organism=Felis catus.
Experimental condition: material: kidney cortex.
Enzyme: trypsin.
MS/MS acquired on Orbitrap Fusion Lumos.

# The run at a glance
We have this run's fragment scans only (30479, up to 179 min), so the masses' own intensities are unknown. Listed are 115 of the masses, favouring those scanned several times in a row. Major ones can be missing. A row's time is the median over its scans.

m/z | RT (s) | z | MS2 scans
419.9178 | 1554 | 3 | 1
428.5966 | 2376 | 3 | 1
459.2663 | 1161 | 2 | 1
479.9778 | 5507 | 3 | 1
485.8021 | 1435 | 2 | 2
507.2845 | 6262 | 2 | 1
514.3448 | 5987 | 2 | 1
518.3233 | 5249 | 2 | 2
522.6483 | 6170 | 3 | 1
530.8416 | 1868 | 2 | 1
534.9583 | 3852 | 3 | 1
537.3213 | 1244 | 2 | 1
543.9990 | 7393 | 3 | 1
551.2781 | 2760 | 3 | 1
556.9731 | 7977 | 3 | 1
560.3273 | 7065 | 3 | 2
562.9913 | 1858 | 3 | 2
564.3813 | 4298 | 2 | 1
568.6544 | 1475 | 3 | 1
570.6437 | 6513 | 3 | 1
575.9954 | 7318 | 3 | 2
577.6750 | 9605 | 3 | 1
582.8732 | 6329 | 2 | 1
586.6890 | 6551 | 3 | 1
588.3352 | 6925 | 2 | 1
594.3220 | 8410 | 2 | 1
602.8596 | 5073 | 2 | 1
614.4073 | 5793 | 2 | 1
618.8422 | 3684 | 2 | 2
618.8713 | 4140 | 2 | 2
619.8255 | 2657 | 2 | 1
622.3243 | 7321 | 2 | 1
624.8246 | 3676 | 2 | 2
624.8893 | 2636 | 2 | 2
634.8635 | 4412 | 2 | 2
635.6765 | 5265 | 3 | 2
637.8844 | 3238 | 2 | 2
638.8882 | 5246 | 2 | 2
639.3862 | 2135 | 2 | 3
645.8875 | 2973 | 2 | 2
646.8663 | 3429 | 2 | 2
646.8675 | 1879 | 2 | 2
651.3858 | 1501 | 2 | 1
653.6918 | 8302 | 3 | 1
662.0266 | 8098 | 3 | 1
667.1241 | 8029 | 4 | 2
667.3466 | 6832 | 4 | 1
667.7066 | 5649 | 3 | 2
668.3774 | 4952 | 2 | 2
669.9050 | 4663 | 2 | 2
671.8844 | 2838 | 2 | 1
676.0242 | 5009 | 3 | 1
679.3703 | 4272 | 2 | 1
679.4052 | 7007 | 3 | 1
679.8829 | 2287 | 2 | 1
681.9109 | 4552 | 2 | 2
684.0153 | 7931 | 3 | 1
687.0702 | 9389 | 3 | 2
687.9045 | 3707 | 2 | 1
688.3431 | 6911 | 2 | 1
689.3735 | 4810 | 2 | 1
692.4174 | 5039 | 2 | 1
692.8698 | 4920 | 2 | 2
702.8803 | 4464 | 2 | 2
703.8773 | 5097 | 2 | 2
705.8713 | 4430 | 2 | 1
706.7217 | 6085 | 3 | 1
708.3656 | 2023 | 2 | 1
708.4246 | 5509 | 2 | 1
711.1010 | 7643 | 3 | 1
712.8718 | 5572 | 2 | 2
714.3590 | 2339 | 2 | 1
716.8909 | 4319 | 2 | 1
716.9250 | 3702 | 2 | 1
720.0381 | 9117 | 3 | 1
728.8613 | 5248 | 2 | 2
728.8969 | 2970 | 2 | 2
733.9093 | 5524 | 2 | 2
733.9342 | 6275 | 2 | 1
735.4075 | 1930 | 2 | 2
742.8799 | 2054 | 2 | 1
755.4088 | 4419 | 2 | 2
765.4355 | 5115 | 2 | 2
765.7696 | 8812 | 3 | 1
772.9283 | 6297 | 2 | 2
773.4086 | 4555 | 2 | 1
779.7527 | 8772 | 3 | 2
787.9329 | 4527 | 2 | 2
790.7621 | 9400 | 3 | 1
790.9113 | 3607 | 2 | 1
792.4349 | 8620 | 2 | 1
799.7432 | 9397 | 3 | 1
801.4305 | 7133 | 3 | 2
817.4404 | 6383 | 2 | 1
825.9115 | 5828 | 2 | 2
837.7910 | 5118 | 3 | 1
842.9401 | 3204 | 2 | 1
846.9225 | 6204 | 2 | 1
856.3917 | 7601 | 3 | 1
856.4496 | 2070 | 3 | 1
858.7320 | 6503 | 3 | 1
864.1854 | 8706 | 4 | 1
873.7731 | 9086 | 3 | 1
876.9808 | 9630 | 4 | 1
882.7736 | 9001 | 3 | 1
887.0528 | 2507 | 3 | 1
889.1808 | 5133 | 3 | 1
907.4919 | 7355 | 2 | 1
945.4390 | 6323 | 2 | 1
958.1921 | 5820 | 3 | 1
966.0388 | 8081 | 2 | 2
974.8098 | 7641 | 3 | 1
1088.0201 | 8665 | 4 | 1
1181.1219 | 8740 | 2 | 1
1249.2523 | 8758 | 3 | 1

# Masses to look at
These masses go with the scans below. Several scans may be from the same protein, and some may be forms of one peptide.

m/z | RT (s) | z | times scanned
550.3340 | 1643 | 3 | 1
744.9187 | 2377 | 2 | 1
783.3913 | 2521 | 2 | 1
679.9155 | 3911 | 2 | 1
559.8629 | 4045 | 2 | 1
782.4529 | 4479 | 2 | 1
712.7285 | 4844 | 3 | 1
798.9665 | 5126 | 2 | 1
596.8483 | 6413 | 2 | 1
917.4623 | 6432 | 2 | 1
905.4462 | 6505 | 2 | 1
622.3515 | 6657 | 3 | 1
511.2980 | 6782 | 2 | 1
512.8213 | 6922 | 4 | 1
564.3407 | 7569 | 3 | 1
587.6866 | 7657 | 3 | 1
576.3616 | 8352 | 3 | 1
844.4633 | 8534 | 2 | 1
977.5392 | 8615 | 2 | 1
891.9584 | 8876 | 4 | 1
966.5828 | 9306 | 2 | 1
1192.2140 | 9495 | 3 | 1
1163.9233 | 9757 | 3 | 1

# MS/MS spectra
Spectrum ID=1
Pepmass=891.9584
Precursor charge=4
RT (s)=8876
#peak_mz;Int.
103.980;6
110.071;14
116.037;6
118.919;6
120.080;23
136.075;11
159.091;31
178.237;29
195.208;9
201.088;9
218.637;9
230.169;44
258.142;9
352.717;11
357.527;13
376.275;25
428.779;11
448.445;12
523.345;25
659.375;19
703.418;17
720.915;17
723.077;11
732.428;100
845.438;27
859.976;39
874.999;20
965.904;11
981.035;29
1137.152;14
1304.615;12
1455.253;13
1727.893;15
What each peak is: y8++ 732.428, whole tag 230.169, imm. W 159.091, y13++ 981.035, b6 845.438, y1 376.275, y2 523.345, imm. F 120.080, y11++ 874.999, b4 659.375, int. GSI 258.142
Best candidate: (tmt)-C(cam)IGVGESDGSIWNPDGIDPK(tmt)ELEDFK(tmt), probable

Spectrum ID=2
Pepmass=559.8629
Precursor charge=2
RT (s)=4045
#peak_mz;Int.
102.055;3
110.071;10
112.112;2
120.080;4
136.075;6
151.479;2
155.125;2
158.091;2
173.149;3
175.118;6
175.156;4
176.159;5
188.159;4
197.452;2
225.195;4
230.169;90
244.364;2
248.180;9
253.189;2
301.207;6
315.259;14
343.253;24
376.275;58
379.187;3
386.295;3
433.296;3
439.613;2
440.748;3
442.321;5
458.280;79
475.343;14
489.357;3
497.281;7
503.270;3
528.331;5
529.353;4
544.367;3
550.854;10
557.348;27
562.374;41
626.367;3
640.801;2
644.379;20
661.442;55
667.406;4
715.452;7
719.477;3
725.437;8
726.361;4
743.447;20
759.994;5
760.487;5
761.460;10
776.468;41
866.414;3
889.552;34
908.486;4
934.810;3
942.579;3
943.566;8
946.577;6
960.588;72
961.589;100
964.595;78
What each peak is: nothing assigned
Best candidate: not identified

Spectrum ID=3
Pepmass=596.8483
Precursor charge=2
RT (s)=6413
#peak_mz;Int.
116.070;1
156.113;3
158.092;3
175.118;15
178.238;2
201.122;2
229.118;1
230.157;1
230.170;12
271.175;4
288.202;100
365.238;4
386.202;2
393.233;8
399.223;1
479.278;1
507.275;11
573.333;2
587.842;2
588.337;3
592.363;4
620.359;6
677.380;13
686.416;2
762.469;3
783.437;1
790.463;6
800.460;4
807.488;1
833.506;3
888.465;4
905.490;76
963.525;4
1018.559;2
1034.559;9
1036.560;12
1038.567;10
What each peak is: y2 288.202, b6 905.490, y1 175.118, b4 677.380, whole tag 230.170, b2 507.275, b1 393.233, b5 790.463, b3 620.359, a3 592.363, b6-NH3 888.465, y2-NH3 271.175, y7 800.460, a1 365.238, y1-NH3 158.092, p-NH3++ 588.337, a5 762.469, y5 573.333, y6 686.416, y3-NH3 386.202, int. LD-CO 201.122, p-H2O++ 587.842, int. LD 229.118, a2 479.278, y7-NH3 783.437, int. LGLD 399.223
Best candidate: (tmt)-YNLGLDLR, secure

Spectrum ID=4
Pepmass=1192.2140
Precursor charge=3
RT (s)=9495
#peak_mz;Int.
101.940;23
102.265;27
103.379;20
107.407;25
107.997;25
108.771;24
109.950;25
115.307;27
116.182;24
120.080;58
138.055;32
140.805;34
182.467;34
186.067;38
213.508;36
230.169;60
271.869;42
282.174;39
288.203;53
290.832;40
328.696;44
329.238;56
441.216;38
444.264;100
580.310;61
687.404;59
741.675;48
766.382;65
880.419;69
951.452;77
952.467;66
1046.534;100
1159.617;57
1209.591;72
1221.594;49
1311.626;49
What each peak is: b2 444.264, b8-H2O 1046.534, b7 951.452, y10 1209.591, b6 880.419, y5 766.382, y4 580.310, whole tag 230.169, imm. F 120.080, b1 329.238, y2 288.203
Best candidate: (tmt)-VN(deam)GSYEALSGGSTSEGFEDFTGGVTEWYELR, probable

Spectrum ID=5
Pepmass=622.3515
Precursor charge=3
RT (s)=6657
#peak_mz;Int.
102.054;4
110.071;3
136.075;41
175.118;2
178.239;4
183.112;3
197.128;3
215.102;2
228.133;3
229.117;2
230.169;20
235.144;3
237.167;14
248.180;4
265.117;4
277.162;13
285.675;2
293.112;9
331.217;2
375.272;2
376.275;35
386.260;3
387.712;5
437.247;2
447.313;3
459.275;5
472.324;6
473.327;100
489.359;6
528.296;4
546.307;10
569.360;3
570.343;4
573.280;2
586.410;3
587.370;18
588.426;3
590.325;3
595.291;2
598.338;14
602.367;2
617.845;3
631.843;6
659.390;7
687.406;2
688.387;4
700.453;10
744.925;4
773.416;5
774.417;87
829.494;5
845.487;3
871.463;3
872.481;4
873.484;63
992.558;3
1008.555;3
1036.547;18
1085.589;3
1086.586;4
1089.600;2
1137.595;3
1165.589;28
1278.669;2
What each peak is: y2 473.327, b5 774.417, b6 873.484, imm. Y 136.075, y1 376.275, b8 1165.589, whole tag 230.169, b7 1036.547, y3 587.370, y2++ 237.167, b3 546.307, y4 700.453, int. YE 293.112, b4 659.390, y5 829.494, b2 459.275, int. YE-CO 265.117, imm. E 102.054, y3-NH3 570.343, b3-H2O 528.296, a6 845.487, a7 1008.555, a8 1137.595, y6 992.558, int. LN 228.133, y3-H2O 569.360, int. DV 215.102, b9 1278.669, int. LD 229.117, y3-NH3++ 285.675, b1 331.217
Best candidate: (tmt)-TQSLDVYELNPK(tmt), secure

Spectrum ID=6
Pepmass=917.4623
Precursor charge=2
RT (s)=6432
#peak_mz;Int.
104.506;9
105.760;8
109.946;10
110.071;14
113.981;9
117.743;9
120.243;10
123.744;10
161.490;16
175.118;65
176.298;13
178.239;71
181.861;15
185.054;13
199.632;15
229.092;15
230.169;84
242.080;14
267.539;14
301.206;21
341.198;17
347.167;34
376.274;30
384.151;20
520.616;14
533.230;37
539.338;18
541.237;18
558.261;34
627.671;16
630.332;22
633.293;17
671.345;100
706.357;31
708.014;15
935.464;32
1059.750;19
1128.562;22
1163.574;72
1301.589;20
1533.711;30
What each peak is: y7 671.345, whole tag 230.169, b8 1163.574, y1 175.118, y3 347.167, y6 558.261, b6 935.464, b4 706.357, y14 1533.711, y11 1128.562, b1 301.206, int. PGGGD 384.151, y6-NH3 541.237
Best candidate: (tmt)-AFEETQIDIPGGGDR, secure

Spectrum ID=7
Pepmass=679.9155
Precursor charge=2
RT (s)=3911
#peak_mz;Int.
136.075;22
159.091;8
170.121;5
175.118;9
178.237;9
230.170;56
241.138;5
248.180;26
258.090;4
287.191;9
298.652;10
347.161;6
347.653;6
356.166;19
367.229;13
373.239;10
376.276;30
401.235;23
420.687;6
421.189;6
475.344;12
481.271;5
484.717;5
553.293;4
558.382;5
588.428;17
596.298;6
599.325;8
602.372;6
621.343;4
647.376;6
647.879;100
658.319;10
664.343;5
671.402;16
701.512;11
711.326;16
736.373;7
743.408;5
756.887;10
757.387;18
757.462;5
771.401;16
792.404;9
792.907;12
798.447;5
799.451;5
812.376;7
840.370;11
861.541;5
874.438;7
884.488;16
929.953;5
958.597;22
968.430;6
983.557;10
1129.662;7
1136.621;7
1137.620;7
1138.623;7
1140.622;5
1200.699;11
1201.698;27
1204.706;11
What each peak is: whole tag 230.170, y1 376.276, b2 401.235, y6 958.597, y3 588.428, p-NH3++ 671.402, b6 884.488, b5 771.401, y2 475.344, y4 701.512, b4 658.319, b7 983.557, a2 373.239, b1 287.191, a5 743.408, y5 861.541
Best candidate: (tmt)-GNPC(cam)ILVK(tmt), secure

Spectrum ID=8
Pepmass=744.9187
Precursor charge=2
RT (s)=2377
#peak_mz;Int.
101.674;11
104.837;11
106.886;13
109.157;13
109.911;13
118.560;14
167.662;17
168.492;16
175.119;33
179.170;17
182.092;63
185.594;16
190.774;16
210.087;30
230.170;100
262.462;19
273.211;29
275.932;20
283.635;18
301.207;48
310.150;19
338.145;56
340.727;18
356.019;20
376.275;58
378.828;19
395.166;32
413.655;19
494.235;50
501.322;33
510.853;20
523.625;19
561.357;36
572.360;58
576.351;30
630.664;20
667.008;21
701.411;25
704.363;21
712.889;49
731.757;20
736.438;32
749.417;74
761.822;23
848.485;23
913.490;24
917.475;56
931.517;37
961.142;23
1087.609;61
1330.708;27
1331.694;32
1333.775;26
What each peak is: whole tag 230.170, y1 376.275, b4 572.360, y6 917.475, b1 301.207, b3 501.322, y3 576.351, a1 273.211
Best candidate: (tmt)-ALSAPEDEAK(tmt), secure

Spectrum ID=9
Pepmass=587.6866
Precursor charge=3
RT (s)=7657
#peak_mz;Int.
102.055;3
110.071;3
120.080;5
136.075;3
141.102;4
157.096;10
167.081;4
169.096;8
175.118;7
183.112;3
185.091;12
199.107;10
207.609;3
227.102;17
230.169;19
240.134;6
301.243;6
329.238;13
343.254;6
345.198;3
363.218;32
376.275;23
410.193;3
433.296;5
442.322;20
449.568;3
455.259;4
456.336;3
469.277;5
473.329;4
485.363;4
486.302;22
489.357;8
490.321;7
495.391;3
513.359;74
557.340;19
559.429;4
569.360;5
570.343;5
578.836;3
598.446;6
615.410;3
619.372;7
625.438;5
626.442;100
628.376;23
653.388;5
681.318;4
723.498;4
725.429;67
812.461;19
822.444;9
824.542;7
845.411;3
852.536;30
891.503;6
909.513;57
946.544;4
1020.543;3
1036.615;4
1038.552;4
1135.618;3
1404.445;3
What each peak is: b4 626.442, b3 513.359, y7 725.429, y9 909.513, y7++ 363.218, b6 852.536, y6 628.376, y4 486.302, b2 442.322, y5 557.340, whole tag 230.169, y8 812.461, int. PE 227.102, b1 329.238, int. PS 185.091, int. PT 199.107, int. PS-CO 157.096, int. PA 169.096, y1 175.118, a6 824.542, a4 598.446, int. PAA 240.134, y9-H2O 891.503, a1 301.243, y4-NH3 469.277, a3 485.363, b5 723.498, b8 1036.615, int. PA-CO 141.102, y10 1038.552, y9++ 455.259, int. PS-H2O 167.081, y10-H2O 1020.543, imm. E 102.055
Best candidate: (tmt)-VLALPEPSPAAPTLR, secure

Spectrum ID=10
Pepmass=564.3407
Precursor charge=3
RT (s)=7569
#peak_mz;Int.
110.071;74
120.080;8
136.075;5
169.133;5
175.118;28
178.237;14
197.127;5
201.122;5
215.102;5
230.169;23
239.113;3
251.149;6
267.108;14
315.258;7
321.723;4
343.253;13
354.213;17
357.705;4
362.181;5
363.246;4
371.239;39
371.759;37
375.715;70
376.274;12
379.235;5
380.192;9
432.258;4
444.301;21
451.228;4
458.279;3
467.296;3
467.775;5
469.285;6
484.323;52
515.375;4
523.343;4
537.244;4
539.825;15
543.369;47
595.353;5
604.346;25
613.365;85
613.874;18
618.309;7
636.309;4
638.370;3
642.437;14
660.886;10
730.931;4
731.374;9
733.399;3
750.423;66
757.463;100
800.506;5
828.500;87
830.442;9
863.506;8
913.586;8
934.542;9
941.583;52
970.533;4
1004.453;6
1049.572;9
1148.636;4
What each peak is: b5 757.463, b6 828.500, y5 613.365, imm. H 110.071, y6++ 375.715, y6 750.423, y4 484.323, b7 941.583, b3 543.369, y3 371.239, y1 175.118, b9++ 604.346, whole tag 230.169, b2 444.301, y3-NH3 354.213, b8++ 539.825, b4 642.437, int. HE 267.108, b1 343.253, b10++ 660.886, int. LHE 380.192, y8 934.542, y9 1049.572, y7 863.506, a7 913.586, a1 315.258, int. LH 251.149, int. PV-CO 169.133, int. LHE-H2O 362.181, y5-H2O 595.353, a6 800.506, int. TV 201.122, int. PV 197.127, int. VD 215.102, y8++ 467.775, y10 1148.636, a3 515.375, y7++ 432.258, int. ALHE 451.228, y4-NH3 467.296, int. HE-CO 239.113, y6-NH3 733.399
Best candidate: (tmt)-ITVVDALHEIPVR, secure

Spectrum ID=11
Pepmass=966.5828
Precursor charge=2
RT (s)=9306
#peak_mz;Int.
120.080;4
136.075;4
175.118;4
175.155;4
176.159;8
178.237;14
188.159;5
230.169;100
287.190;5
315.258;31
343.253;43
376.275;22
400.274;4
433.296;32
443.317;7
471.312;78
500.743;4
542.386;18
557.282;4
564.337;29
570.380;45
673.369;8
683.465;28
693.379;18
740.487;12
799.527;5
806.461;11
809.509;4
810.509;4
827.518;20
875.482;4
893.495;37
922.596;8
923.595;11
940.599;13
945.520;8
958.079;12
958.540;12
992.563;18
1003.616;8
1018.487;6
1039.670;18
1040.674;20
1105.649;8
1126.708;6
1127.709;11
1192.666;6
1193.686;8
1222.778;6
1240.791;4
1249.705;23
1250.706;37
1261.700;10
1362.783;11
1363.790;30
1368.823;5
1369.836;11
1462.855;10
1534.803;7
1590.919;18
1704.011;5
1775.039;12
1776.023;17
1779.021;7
What each peak is: whole tag 230.169, b2 471.312, b3 570.380, b1 343.253, y6 893.495, y2 433.296, a1 315.258, y3 564.337, b4 683.465, y10 1249.705, y1 376.275, b8 isotope 1040.674, b6 827.518, y7 992.563, y4 693.379, a3 542.386, b8 1039.670, b7 940.599, b5 740.487, y5 806.461, y11 1362.783, b7-H2O 922.596, y8 1105.649, a2 443.317, b9 1126.708, a6 799.527, b11 1368.823, y6-H2O 875.482, b6-H2O 809.509
Best candidate: (tmt)-IQVLGSLVSLEMGK(tmt), secure

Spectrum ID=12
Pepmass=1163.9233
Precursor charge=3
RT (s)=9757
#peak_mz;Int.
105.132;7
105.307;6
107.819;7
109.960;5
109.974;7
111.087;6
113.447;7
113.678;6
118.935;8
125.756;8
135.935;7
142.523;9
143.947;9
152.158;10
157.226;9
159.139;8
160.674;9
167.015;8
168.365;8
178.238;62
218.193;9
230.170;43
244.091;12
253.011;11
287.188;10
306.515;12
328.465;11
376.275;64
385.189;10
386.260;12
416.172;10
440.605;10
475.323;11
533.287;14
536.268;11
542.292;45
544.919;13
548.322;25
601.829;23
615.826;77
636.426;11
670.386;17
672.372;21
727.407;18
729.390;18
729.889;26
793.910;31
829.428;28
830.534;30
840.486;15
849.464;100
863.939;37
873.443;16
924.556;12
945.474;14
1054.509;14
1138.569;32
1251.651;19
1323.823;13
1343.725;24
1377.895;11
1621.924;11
What each peak is: y6 849.464, b9++ 615.826, y1 376.275, b8++ 542.292, whole tag 230.170, b14-H2O++ 863.939, y9 1138.569, b12++ 793.910, b13++ 829.428, b11++ isotope 729.889, y3 548.322, b10 1343.725, b10++ 672.372, y10 1251.651, b5 727.407, b11++ 729.390, b4 670.386, y14++ 873.443, b6 840.486, b15-H2O++ 945.474, b8-H2O++ 533.287, b17-H2O++ 1054.509, int. EN 244.091, b2 386.260, b1 287.188
Best candidate: (tmt)-GVFHGIENFINEASYMSILGMTPGFGDK(tmt), secure

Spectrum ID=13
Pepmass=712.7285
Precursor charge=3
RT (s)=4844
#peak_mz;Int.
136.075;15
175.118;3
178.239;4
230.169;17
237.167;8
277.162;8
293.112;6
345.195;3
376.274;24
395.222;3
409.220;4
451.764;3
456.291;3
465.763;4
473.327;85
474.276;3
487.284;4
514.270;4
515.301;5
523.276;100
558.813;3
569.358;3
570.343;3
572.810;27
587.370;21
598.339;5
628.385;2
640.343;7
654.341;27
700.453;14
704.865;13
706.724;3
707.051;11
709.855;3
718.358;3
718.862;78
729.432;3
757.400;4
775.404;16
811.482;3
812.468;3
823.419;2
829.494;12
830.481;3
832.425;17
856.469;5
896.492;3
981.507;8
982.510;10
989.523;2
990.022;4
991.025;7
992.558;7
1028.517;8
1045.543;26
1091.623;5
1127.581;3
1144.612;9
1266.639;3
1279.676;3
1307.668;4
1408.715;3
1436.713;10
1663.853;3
Compared with scan 5, the neutral mass is about 271.13 Da heavier. Shared peaks include scan 5's y1, y2, y2++, y3, y4, y5 and y6. Shifted by that mass: that scan's b5 to 1045.543 (b7 here), b6 to 1144.612 (b8 here), b7 to 1307.668 (b9 here), b8 to 1436.713 (b10 here).
What each peak is: b7++ 523.276, y2 473.327, b10++ 718.862, b8++ 572.810, b9++ 654.341, b7 1045.543, y1 376.274, y3 587.370, b12++ 832.425, whole tag 230.169, b11++ 775.404, imm. Y 136.075, y4 700.453, y5 829.494, p-NH3+++ 707.051, b10 1436.713, b8 1144.612, b7-NH3 1028.517, y2++ 237.167, y6 992.558, int. YE 293.112, y7 1091.623, b5++ 409.220, b6++ 465.763, b9 1307.668, b7-H2O++ 514.270, y13++ 896.492, a10 1408.715, y5-NH3 812.468, b8-NH3 1127.581, b10-H2O++ 709.855, y3-NH3 570.343, b12 1663.853, b1 345.195, y5-H2O 811.482, p-H2O+++ 706.724, y3-H2O 569.358, a9 1279.676, b12-H2O++ 823.419
Best candidate: (tmt)-DRTQSLDVYELNPK(tmt), secure

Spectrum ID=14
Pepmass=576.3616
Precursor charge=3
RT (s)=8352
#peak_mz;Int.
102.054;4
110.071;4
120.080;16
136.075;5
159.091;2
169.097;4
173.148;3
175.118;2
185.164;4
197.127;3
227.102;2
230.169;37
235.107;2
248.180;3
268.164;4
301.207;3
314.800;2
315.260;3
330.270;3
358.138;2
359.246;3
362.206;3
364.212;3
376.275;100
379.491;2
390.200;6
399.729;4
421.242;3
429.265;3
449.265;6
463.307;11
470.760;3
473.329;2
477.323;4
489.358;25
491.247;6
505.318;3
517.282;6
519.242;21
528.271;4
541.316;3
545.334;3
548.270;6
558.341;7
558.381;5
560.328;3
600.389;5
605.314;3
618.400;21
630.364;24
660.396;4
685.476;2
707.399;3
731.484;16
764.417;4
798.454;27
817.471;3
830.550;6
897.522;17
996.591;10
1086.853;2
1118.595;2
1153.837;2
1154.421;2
What each peak is: y1 376.275, whole tag 230.169, b6 798.454, y2 489.358, b4 630.364, y3 618.400, b7 897.522, y4 731.484, b8 996.591, b3 517.282, y5 830.550, y3-H2O 600.389, int. PA 169.097, imm. E 102.054, int. PAV 268.164, y1-NH3 359.246, b1 301.207
Best candidate: (tmt)-AESIPAVVIEIK(tmt), secure

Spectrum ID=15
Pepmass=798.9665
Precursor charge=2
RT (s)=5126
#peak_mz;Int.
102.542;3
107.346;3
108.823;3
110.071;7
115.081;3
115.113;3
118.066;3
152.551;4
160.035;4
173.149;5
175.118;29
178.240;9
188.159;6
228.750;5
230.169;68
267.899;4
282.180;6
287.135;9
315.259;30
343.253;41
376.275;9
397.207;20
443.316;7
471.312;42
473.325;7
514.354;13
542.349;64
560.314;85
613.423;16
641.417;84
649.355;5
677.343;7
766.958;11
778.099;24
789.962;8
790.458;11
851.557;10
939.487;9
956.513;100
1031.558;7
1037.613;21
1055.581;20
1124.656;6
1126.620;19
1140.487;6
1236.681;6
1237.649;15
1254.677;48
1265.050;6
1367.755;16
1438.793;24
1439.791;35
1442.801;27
What each peak is: y9 956.513, y5 560.314, b4 641.417, whole tag 230.169, b3 542.349, y12 1254.677, b2 471.312, b1 343.253, a1 315.259, y1 175.118, b8 1037.613, int. PLAD 397.207, y10 1055.581, y11 1126.620, a4 613.423, y12-NH3 1237.649, a3 514.354, p-NH3++ 790.458, b6 851.557, int. SQA 287.135, y9-NH3 939.487, p-H2O++ 789.962, a2 443.316, b9 1124.656, int. PLA 282.180
Best candidate: (tmt)-IQAVPLADSQAVR, secure

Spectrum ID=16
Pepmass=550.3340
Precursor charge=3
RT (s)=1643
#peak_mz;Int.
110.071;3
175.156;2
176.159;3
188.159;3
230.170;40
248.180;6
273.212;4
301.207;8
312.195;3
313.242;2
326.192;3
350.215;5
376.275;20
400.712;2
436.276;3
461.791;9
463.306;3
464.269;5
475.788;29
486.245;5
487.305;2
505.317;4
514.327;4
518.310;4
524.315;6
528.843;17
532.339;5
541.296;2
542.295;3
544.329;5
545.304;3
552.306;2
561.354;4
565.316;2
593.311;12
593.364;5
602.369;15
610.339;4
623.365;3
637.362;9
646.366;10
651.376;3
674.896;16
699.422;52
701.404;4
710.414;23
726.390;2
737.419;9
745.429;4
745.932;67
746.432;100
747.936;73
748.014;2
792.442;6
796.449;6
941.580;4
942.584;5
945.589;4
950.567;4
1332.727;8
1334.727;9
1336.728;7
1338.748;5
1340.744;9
What each peak is: y4 699.422, whole tag 230.170, b4++ 475.788, y1 376.275, y5++ 528.843, y7++ 674.896, y3 602.369, b3 593.311, b7++ 637.362, b1 301.207, b5++ 524.315, y4++ 350.215, b2 464.269, y6++ 593.364, p-H2O+++ 544.329, a1 273.212, b4 950.567, y2 505.317, a2 436.276, y2-H2O 487.305, a3 565.316
Best candidate: (tmt)-AYEK(tmt)PPEK(tmt), secure

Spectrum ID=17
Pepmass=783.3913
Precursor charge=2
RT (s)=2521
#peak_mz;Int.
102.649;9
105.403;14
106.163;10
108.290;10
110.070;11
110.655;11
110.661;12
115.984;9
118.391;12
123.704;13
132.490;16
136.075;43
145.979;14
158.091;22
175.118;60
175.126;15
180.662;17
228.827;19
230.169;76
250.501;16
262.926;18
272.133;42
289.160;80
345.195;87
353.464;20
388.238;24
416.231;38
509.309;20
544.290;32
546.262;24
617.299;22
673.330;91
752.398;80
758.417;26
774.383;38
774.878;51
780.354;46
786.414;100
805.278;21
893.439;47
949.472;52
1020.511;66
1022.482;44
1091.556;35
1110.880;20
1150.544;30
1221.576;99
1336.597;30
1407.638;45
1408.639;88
What each peak is: b5 786.414, y11 1221.576, b4 673.330, b1 345.195, y2 289.160, whole tag 230.169, b7 1020.511, y1 175.118, b6 949.472, p-NH3++ 774.878, y8 893.439, y7 780.354, y9 1022.482, imm. Y 136.075, y2-NH3 272.133, p-H2O++ 774.383, b2 416.231, b8 1091.556, b3 544.290, y10 1150.544, a5 758.417, a2 388.238, y5 546.262, y1-NH3 158.091, y6 617.299
Best candidate: (tmt)-DAQELYAAGENR, secure

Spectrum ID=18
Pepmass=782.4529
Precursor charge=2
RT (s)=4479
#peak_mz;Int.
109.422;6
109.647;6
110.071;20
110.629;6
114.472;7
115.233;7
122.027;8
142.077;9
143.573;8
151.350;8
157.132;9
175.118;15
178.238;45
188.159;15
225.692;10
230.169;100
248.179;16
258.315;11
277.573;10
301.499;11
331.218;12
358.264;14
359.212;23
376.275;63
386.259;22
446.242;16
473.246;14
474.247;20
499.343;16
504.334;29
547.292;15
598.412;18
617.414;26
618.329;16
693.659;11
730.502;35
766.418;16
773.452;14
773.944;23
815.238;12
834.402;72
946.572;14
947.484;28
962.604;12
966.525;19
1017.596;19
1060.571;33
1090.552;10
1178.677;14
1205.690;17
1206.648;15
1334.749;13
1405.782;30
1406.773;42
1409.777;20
What each peak is: whole tag 230.169, b6 834.402, y1 376.275, y4 730.502, b8 1060.571, y2 504.334, b7 947.484, y3 617.414, b1 359.212, p-NH3++ 773.944, y9 1205.690, b2 446.242, b4 618.329, b3 547.292, y6 946.572, p-H2O++ 773.452, y1-H2O 358.264, a1 331.218
Best candidate: (tmt)-ESTATDILQK(tmt), secure

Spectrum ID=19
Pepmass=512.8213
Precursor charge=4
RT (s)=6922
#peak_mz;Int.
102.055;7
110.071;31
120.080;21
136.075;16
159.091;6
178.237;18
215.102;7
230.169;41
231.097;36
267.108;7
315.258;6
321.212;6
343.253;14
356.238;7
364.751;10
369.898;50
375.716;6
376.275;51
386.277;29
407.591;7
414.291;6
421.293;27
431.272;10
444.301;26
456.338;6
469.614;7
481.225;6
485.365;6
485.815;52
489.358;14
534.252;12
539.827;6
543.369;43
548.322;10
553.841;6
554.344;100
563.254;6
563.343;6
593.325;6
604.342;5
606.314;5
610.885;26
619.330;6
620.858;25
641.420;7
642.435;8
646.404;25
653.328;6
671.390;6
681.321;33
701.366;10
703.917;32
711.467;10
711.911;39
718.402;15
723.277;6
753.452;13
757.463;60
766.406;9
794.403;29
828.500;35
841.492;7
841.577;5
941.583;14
Relative to scan 10, the neutral mass is about 357.26 Da heavier. Recurring here: scan 10's b2, b3, b4, b5, b6, b7, b8++ and b9++. Shifted by that mass, divided by the ion's charge: that scan's y4 to 841.577 (y5 here), y6++ to 554.344 (y7++ here), y7++ to 610.885 (y8++ here), y8++ to 646.404 (y9++ here).
What each peak is: y7++ 554.344, b5 757.463, y6++ 485.815, y1 376.275, y7+++ 369.898, b3 543.369, whole tag 230.169, b6 828.500, y10++ 703.917, imm. H 110.071, y5++ 421.293, y8++ 610.885, b2 444.301, y9++ 646.404, b1 343.253, b7 941.583, y11++ 753.452, y9+++ 431.272, y4-NH3 711.467, y4++ 364.751, b4 642.435, y10+++ 469.614, int. VD 215.102, y8+++ 407.591, int. HE 267.108, y4-NH3++ 356.238, imm. E 102.055, b8++ 539.827, a1 315.258, b9++ 604.342, y5 841.577
Best candidate: (tmt)-ITVVDALHEIPVRK(tmt), secure

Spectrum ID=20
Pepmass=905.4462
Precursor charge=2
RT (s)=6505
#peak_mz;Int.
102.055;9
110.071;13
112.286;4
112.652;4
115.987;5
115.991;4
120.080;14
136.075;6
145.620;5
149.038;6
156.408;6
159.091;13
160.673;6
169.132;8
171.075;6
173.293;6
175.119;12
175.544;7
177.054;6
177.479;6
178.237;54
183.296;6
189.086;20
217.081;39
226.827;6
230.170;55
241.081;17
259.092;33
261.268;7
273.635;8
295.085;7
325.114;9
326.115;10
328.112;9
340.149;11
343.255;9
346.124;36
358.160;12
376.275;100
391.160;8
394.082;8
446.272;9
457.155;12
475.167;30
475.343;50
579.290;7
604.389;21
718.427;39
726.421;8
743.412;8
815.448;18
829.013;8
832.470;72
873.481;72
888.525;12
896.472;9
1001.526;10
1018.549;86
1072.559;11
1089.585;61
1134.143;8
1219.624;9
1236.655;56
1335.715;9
What each peak is: y1 376.275, y6 1018.549, y5 832.470, y7 1089.585, y8 1236.655, whole tag 230.170, y2 475.343, b2 217.081, y4 718.427, b3 346.124, int. EE 259.092, b4 475.167, y3 604.389, a2 189.086, y5-NH3 815.448, int. EE-H2O 241.081, imm. F 120.080, imm. W 159.091, int. EEV 358.160, b4-H2O 457.155, y7-NH3 1072.559, int. EEV-H2O 340.149, y6-NH3 1001.526, y9 1335.715, imm. E 102.055, b3-H2O 328.112, y8-NH3 1219.624
Best candidate: SEEEVFAWNNEVK(tmt), secure

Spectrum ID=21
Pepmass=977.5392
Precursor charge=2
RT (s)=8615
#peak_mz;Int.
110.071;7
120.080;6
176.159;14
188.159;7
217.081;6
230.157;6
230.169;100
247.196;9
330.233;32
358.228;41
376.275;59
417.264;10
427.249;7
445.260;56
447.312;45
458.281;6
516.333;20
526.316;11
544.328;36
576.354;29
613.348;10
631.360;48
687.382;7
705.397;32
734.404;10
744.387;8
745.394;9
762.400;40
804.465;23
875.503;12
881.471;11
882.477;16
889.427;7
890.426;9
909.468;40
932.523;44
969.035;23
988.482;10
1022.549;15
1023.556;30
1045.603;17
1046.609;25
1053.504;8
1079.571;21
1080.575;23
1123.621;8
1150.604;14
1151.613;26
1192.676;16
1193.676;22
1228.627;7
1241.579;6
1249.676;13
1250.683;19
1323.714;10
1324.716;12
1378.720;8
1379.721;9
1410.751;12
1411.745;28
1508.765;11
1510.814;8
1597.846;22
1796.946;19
What each peak is: whole tag 230.169, y1 376.275, b2 445.260, b4 631.360, y2 447.312, y7 932.523, b1 358.228, b6 909.468, b5 762.400, b3 544.328, y4 705.397, a1 330.233, y3 576.354, y5 804.465, b8 isotope 1080.575, y9 isotope 1193.676, b8 1079.571, a3 516.333, b10 isotope 1250.683, y8 1045.603, y9 1192.676, b7 1022.549, b9 1150.604, b10 1249.676, y6 875.503, y11 1410.751, y10 isotope 1324.716, a6 881.471, b3-H2O 526.316, a5 734.404, y10 1323.714, a2 417.264, b4-H2O 613.348, b11 isotope 1379.721, b5-H2O 744.387, b11 1378.720, b2-H2O 427.249, y4-H2O 687.382, imm. F 120.080
Best candidate: (tmt)-QSVSMFLGAVEEAK(tmt), secure

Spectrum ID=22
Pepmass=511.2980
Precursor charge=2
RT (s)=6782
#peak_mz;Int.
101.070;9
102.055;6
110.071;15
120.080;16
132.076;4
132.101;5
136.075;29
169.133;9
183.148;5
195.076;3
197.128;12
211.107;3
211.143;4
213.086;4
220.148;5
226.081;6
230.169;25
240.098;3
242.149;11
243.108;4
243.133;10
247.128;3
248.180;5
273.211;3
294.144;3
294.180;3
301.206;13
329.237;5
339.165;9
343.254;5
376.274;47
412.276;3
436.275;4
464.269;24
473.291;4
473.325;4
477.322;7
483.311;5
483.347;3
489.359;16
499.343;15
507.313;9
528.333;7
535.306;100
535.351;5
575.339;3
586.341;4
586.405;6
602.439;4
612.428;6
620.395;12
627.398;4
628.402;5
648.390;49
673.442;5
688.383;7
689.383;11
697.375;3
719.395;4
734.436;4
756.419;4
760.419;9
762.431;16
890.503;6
What each peak is: b3 535.306, b4 648.390, imm. Y 136.075, whole tag 230.169, b2 464.269, b5 762.431, b1 301.206, a4 620.395, y2-H2O 242.149, y2-NH3 243.133, imm. Q 101.070, a3 507.313, y1 132.101, a2 436.275, int. NQ 243.108, a5 734.436, a1 273.211
Best candidate: (tmt)-AYALNQL, secure

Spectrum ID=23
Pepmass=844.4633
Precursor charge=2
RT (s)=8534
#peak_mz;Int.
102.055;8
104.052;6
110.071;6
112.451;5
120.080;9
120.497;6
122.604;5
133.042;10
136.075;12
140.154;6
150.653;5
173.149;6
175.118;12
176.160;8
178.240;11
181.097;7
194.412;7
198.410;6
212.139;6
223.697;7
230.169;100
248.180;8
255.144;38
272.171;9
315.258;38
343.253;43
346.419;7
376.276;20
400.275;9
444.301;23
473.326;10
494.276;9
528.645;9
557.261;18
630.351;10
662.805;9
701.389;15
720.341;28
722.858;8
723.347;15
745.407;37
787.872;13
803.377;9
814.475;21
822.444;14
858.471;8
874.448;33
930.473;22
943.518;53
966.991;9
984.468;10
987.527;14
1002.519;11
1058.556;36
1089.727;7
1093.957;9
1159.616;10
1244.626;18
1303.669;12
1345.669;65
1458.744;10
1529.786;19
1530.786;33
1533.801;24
What each peak is: whole tag 230.169, y12 1345.669, y9 943.518, b1 343.253, y2-NH3 255.144, a1 315.258, b4 745.407, b5 874.448, b2 444.301, y8 814.475, y11 1244.626, y7 701.389, b6 987.527, y1 175.118, b10 1303.669, y6 630.351, b8 1159.616, y2 272.171, imm. E 102.055
Best candidate: (tmt)-ITWDELATSGLPR, secure

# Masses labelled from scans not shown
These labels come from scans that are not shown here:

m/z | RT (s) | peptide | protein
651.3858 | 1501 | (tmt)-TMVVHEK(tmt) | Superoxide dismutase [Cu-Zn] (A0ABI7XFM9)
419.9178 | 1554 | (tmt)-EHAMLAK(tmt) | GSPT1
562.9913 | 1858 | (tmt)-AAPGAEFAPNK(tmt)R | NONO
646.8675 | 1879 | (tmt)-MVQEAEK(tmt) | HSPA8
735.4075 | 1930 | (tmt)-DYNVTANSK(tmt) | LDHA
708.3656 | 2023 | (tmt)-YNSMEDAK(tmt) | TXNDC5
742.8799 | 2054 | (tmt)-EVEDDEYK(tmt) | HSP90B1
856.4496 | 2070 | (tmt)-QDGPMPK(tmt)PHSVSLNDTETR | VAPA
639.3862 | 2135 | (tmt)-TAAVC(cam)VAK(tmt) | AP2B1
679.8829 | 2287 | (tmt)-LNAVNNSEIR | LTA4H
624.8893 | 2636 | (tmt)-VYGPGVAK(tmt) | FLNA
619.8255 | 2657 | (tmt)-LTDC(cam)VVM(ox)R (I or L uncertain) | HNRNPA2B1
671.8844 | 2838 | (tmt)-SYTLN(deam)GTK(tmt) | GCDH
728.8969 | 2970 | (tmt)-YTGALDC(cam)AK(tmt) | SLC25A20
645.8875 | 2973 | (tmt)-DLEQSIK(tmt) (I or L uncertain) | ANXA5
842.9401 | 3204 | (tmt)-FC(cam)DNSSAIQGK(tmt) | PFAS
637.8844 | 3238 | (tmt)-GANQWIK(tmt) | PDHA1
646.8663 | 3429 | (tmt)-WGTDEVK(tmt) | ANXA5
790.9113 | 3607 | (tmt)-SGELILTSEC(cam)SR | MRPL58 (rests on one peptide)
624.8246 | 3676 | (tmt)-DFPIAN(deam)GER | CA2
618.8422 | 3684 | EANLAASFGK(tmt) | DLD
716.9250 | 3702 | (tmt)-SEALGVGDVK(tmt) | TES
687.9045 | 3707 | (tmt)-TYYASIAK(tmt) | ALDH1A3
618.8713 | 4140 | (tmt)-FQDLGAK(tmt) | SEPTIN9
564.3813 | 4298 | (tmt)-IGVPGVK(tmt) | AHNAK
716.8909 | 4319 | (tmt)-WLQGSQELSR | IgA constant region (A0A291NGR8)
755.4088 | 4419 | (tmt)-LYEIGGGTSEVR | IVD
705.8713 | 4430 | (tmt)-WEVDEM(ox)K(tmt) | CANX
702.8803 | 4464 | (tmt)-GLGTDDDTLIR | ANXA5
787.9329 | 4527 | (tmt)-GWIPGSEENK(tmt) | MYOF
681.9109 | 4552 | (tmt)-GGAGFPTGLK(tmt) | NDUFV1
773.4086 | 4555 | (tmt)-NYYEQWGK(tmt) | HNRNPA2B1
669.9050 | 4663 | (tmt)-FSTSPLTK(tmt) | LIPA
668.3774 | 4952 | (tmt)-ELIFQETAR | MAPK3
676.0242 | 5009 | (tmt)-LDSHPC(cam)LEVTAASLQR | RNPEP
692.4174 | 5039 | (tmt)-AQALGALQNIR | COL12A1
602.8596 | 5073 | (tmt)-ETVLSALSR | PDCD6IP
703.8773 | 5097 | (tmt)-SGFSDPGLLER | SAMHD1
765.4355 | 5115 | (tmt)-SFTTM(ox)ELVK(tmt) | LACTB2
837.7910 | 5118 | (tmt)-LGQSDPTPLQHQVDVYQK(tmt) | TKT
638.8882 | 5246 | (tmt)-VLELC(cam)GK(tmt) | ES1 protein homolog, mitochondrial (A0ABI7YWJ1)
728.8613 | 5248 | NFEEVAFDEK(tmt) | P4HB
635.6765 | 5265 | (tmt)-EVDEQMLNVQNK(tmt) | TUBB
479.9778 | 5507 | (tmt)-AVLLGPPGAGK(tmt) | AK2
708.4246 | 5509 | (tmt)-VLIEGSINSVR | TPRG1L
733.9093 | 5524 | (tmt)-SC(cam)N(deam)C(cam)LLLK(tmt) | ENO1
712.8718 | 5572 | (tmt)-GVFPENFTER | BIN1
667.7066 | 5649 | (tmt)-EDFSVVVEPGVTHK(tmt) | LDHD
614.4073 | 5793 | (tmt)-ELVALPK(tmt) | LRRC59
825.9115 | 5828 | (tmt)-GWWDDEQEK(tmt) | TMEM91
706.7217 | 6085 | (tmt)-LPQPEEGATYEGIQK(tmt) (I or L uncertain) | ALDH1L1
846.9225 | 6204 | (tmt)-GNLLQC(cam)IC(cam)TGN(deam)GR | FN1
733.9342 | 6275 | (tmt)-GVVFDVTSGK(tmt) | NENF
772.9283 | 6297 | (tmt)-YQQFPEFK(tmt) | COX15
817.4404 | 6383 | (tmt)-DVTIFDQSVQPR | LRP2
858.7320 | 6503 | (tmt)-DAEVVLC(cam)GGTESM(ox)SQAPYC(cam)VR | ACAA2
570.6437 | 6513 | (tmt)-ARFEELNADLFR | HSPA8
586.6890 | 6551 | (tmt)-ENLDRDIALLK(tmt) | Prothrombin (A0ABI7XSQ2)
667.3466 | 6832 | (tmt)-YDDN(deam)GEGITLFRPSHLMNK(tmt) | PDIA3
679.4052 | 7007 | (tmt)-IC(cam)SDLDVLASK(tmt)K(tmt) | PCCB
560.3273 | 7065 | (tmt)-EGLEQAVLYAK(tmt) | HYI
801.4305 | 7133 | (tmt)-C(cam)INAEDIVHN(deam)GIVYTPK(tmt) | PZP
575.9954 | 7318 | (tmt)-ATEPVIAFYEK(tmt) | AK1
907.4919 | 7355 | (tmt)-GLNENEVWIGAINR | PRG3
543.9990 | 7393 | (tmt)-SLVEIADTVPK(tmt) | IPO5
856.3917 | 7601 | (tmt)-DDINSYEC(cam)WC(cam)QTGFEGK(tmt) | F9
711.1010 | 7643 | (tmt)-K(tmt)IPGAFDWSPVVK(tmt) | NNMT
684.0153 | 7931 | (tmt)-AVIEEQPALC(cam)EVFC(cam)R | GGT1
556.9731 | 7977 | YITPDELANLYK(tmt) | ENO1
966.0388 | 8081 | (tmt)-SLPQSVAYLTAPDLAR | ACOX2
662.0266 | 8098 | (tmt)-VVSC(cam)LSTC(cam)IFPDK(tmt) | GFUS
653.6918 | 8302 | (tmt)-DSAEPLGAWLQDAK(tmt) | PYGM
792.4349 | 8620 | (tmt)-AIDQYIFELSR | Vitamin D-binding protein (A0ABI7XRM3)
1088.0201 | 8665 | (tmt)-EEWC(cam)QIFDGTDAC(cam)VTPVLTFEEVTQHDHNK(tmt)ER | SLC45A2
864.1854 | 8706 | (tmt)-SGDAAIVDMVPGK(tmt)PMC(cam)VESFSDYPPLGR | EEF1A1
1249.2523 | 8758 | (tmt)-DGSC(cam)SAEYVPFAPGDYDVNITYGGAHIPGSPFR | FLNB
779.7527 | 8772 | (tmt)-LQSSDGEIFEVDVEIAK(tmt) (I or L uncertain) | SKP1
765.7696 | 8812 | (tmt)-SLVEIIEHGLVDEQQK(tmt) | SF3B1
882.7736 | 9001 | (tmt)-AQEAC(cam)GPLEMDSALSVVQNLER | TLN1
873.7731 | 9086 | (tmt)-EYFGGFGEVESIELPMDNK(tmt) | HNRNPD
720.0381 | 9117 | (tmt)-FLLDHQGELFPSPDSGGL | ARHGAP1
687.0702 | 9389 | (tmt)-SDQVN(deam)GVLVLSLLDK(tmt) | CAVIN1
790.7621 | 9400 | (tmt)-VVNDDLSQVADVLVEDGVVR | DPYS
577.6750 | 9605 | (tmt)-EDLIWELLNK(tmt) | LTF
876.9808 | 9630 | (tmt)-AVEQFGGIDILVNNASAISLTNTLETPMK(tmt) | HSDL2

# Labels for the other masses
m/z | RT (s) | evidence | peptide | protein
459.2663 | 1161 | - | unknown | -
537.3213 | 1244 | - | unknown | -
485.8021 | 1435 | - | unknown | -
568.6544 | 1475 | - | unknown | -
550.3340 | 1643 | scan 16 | (tmt)-AYEK(tmt)PPEK(tmt) | ILF2
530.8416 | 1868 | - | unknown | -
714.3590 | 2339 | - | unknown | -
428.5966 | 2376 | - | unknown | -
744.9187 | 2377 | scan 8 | (tmt)-ALSAPEDEAK(tmt) | PYGM
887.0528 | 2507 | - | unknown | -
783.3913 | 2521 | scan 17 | (tmt)-DAQELYAAGENR | ANXA11
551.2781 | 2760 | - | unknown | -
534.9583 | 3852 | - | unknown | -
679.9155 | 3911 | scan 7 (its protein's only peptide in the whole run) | (tmt)-GNPC(cam)ILVK(tmt) | FGF2 (rests on one peptide)
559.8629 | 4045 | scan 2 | unknown | -
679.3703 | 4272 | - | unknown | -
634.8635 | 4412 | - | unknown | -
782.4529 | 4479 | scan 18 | (tmt)-ESTATDILQK(tmt) | DNAJC11
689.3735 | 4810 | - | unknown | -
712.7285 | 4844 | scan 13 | (tmt)-DRTQSLDVYELNPK(tmt) | ASAH1
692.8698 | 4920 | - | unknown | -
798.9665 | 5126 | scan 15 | (tmt)-IQAVPLADSQAVR | PYGM
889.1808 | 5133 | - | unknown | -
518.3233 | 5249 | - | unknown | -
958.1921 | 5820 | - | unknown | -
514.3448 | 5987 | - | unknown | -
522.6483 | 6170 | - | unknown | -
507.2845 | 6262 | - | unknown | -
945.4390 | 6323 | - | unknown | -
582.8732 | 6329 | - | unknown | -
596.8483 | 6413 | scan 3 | (tmt)-YNLGLDLR | GLUD1
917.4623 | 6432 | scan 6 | (tmt)-AFEETQIDIPGGGDR | PYGM
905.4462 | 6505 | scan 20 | SEEEVFAWNNEVK(tmt) | ALDH7A1
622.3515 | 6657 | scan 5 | (tmt)-TQSLDVYELNPK(tmt) | ASAH1
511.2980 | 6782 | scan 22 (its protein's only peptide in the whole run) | (tmt)-AYALNQL | AARS2 (rests on one peptide)
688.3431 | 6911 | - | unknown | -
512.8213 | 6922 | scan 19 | (tmt)-ITVVDALHEIPVRK(tmt) | IGFBP7
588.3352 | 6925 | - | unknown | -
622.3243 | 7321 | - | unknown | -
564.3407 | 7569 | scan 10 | (tmt)-ITVVDALHEIPVR | IGFBP7
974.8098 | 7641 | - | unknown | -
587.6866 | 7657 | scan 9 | (tmt)-VLALPEPSPAAPTLR | PYGM
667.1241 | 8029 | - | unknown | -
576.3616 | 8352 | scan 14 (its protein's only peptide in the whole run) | (tmt)-AESIPAVVIEIK(tmt) | SLC30A1 (rests on one peptide)
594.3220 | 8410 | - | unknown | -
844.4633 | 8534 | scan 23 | (tmt)-ITWDELATSGLPR | SDR39U1
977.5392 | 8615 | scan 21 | (tmt)-QSVSMFLGAVEEAK(tmt) | ALDH7A1
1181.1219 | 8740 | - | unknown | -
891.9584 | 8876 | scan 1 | (tmt)-C(cam)IGVGESDGSIWNPDGIDPK(tmt)ELEDFK(tmt) | GLUD1
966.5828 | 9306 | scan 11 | (tmt)-IQVLGSLVSLEMGK(tmt) | ALDH7A1
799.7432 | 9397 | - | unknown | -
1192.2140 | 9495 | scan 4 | (tmt)-VN(deam)GSYEALSGGSTSEGFEDFTGGVTEWYELR | IARS1
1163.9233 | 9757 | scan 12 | (tmt)-GVFHGIENFINEASYMSILGMTPGFGDK(tmt) | GLUD1

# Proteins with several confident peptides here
- Scans 1, 3 and 12: 3 peptides of Glutamate dehydrogenase 1, mitochondrial (GLUD1, A0ABI7WMV6). These scans cover residues 282-309, 334-359 and 535-542 of its 565 residues.
- Scans 5 and 13: 2 peptides of Acid ceramidase (ASAH1, A0ABI7WUS1). These scans cover residues 331-344 of its 429 residues.
- Scans 6, 8, 9 and 15: 4 peptides of Plectin (PYGM, A0ABI7VTX6). These scans cover residues 1436-1450, 1619-1631, 3556-3565 and 3952-3966 of its 4933 residues.
- Scans 10 and 19: 2 peptides of Insulin like growth factor binding protein 7 (IGFBP7, A0ABI7VZ35). These scans cover residues 263-276 of its 282 residues.
- Scans 11, 20 and 21: 3 peptides of aldehyde dehydrogenase (NAD(+)) (ALDH7A1, A0ABI7ZXA3). These scans cover residues 200-213, 451-464 and 515-527 of its 614 residues.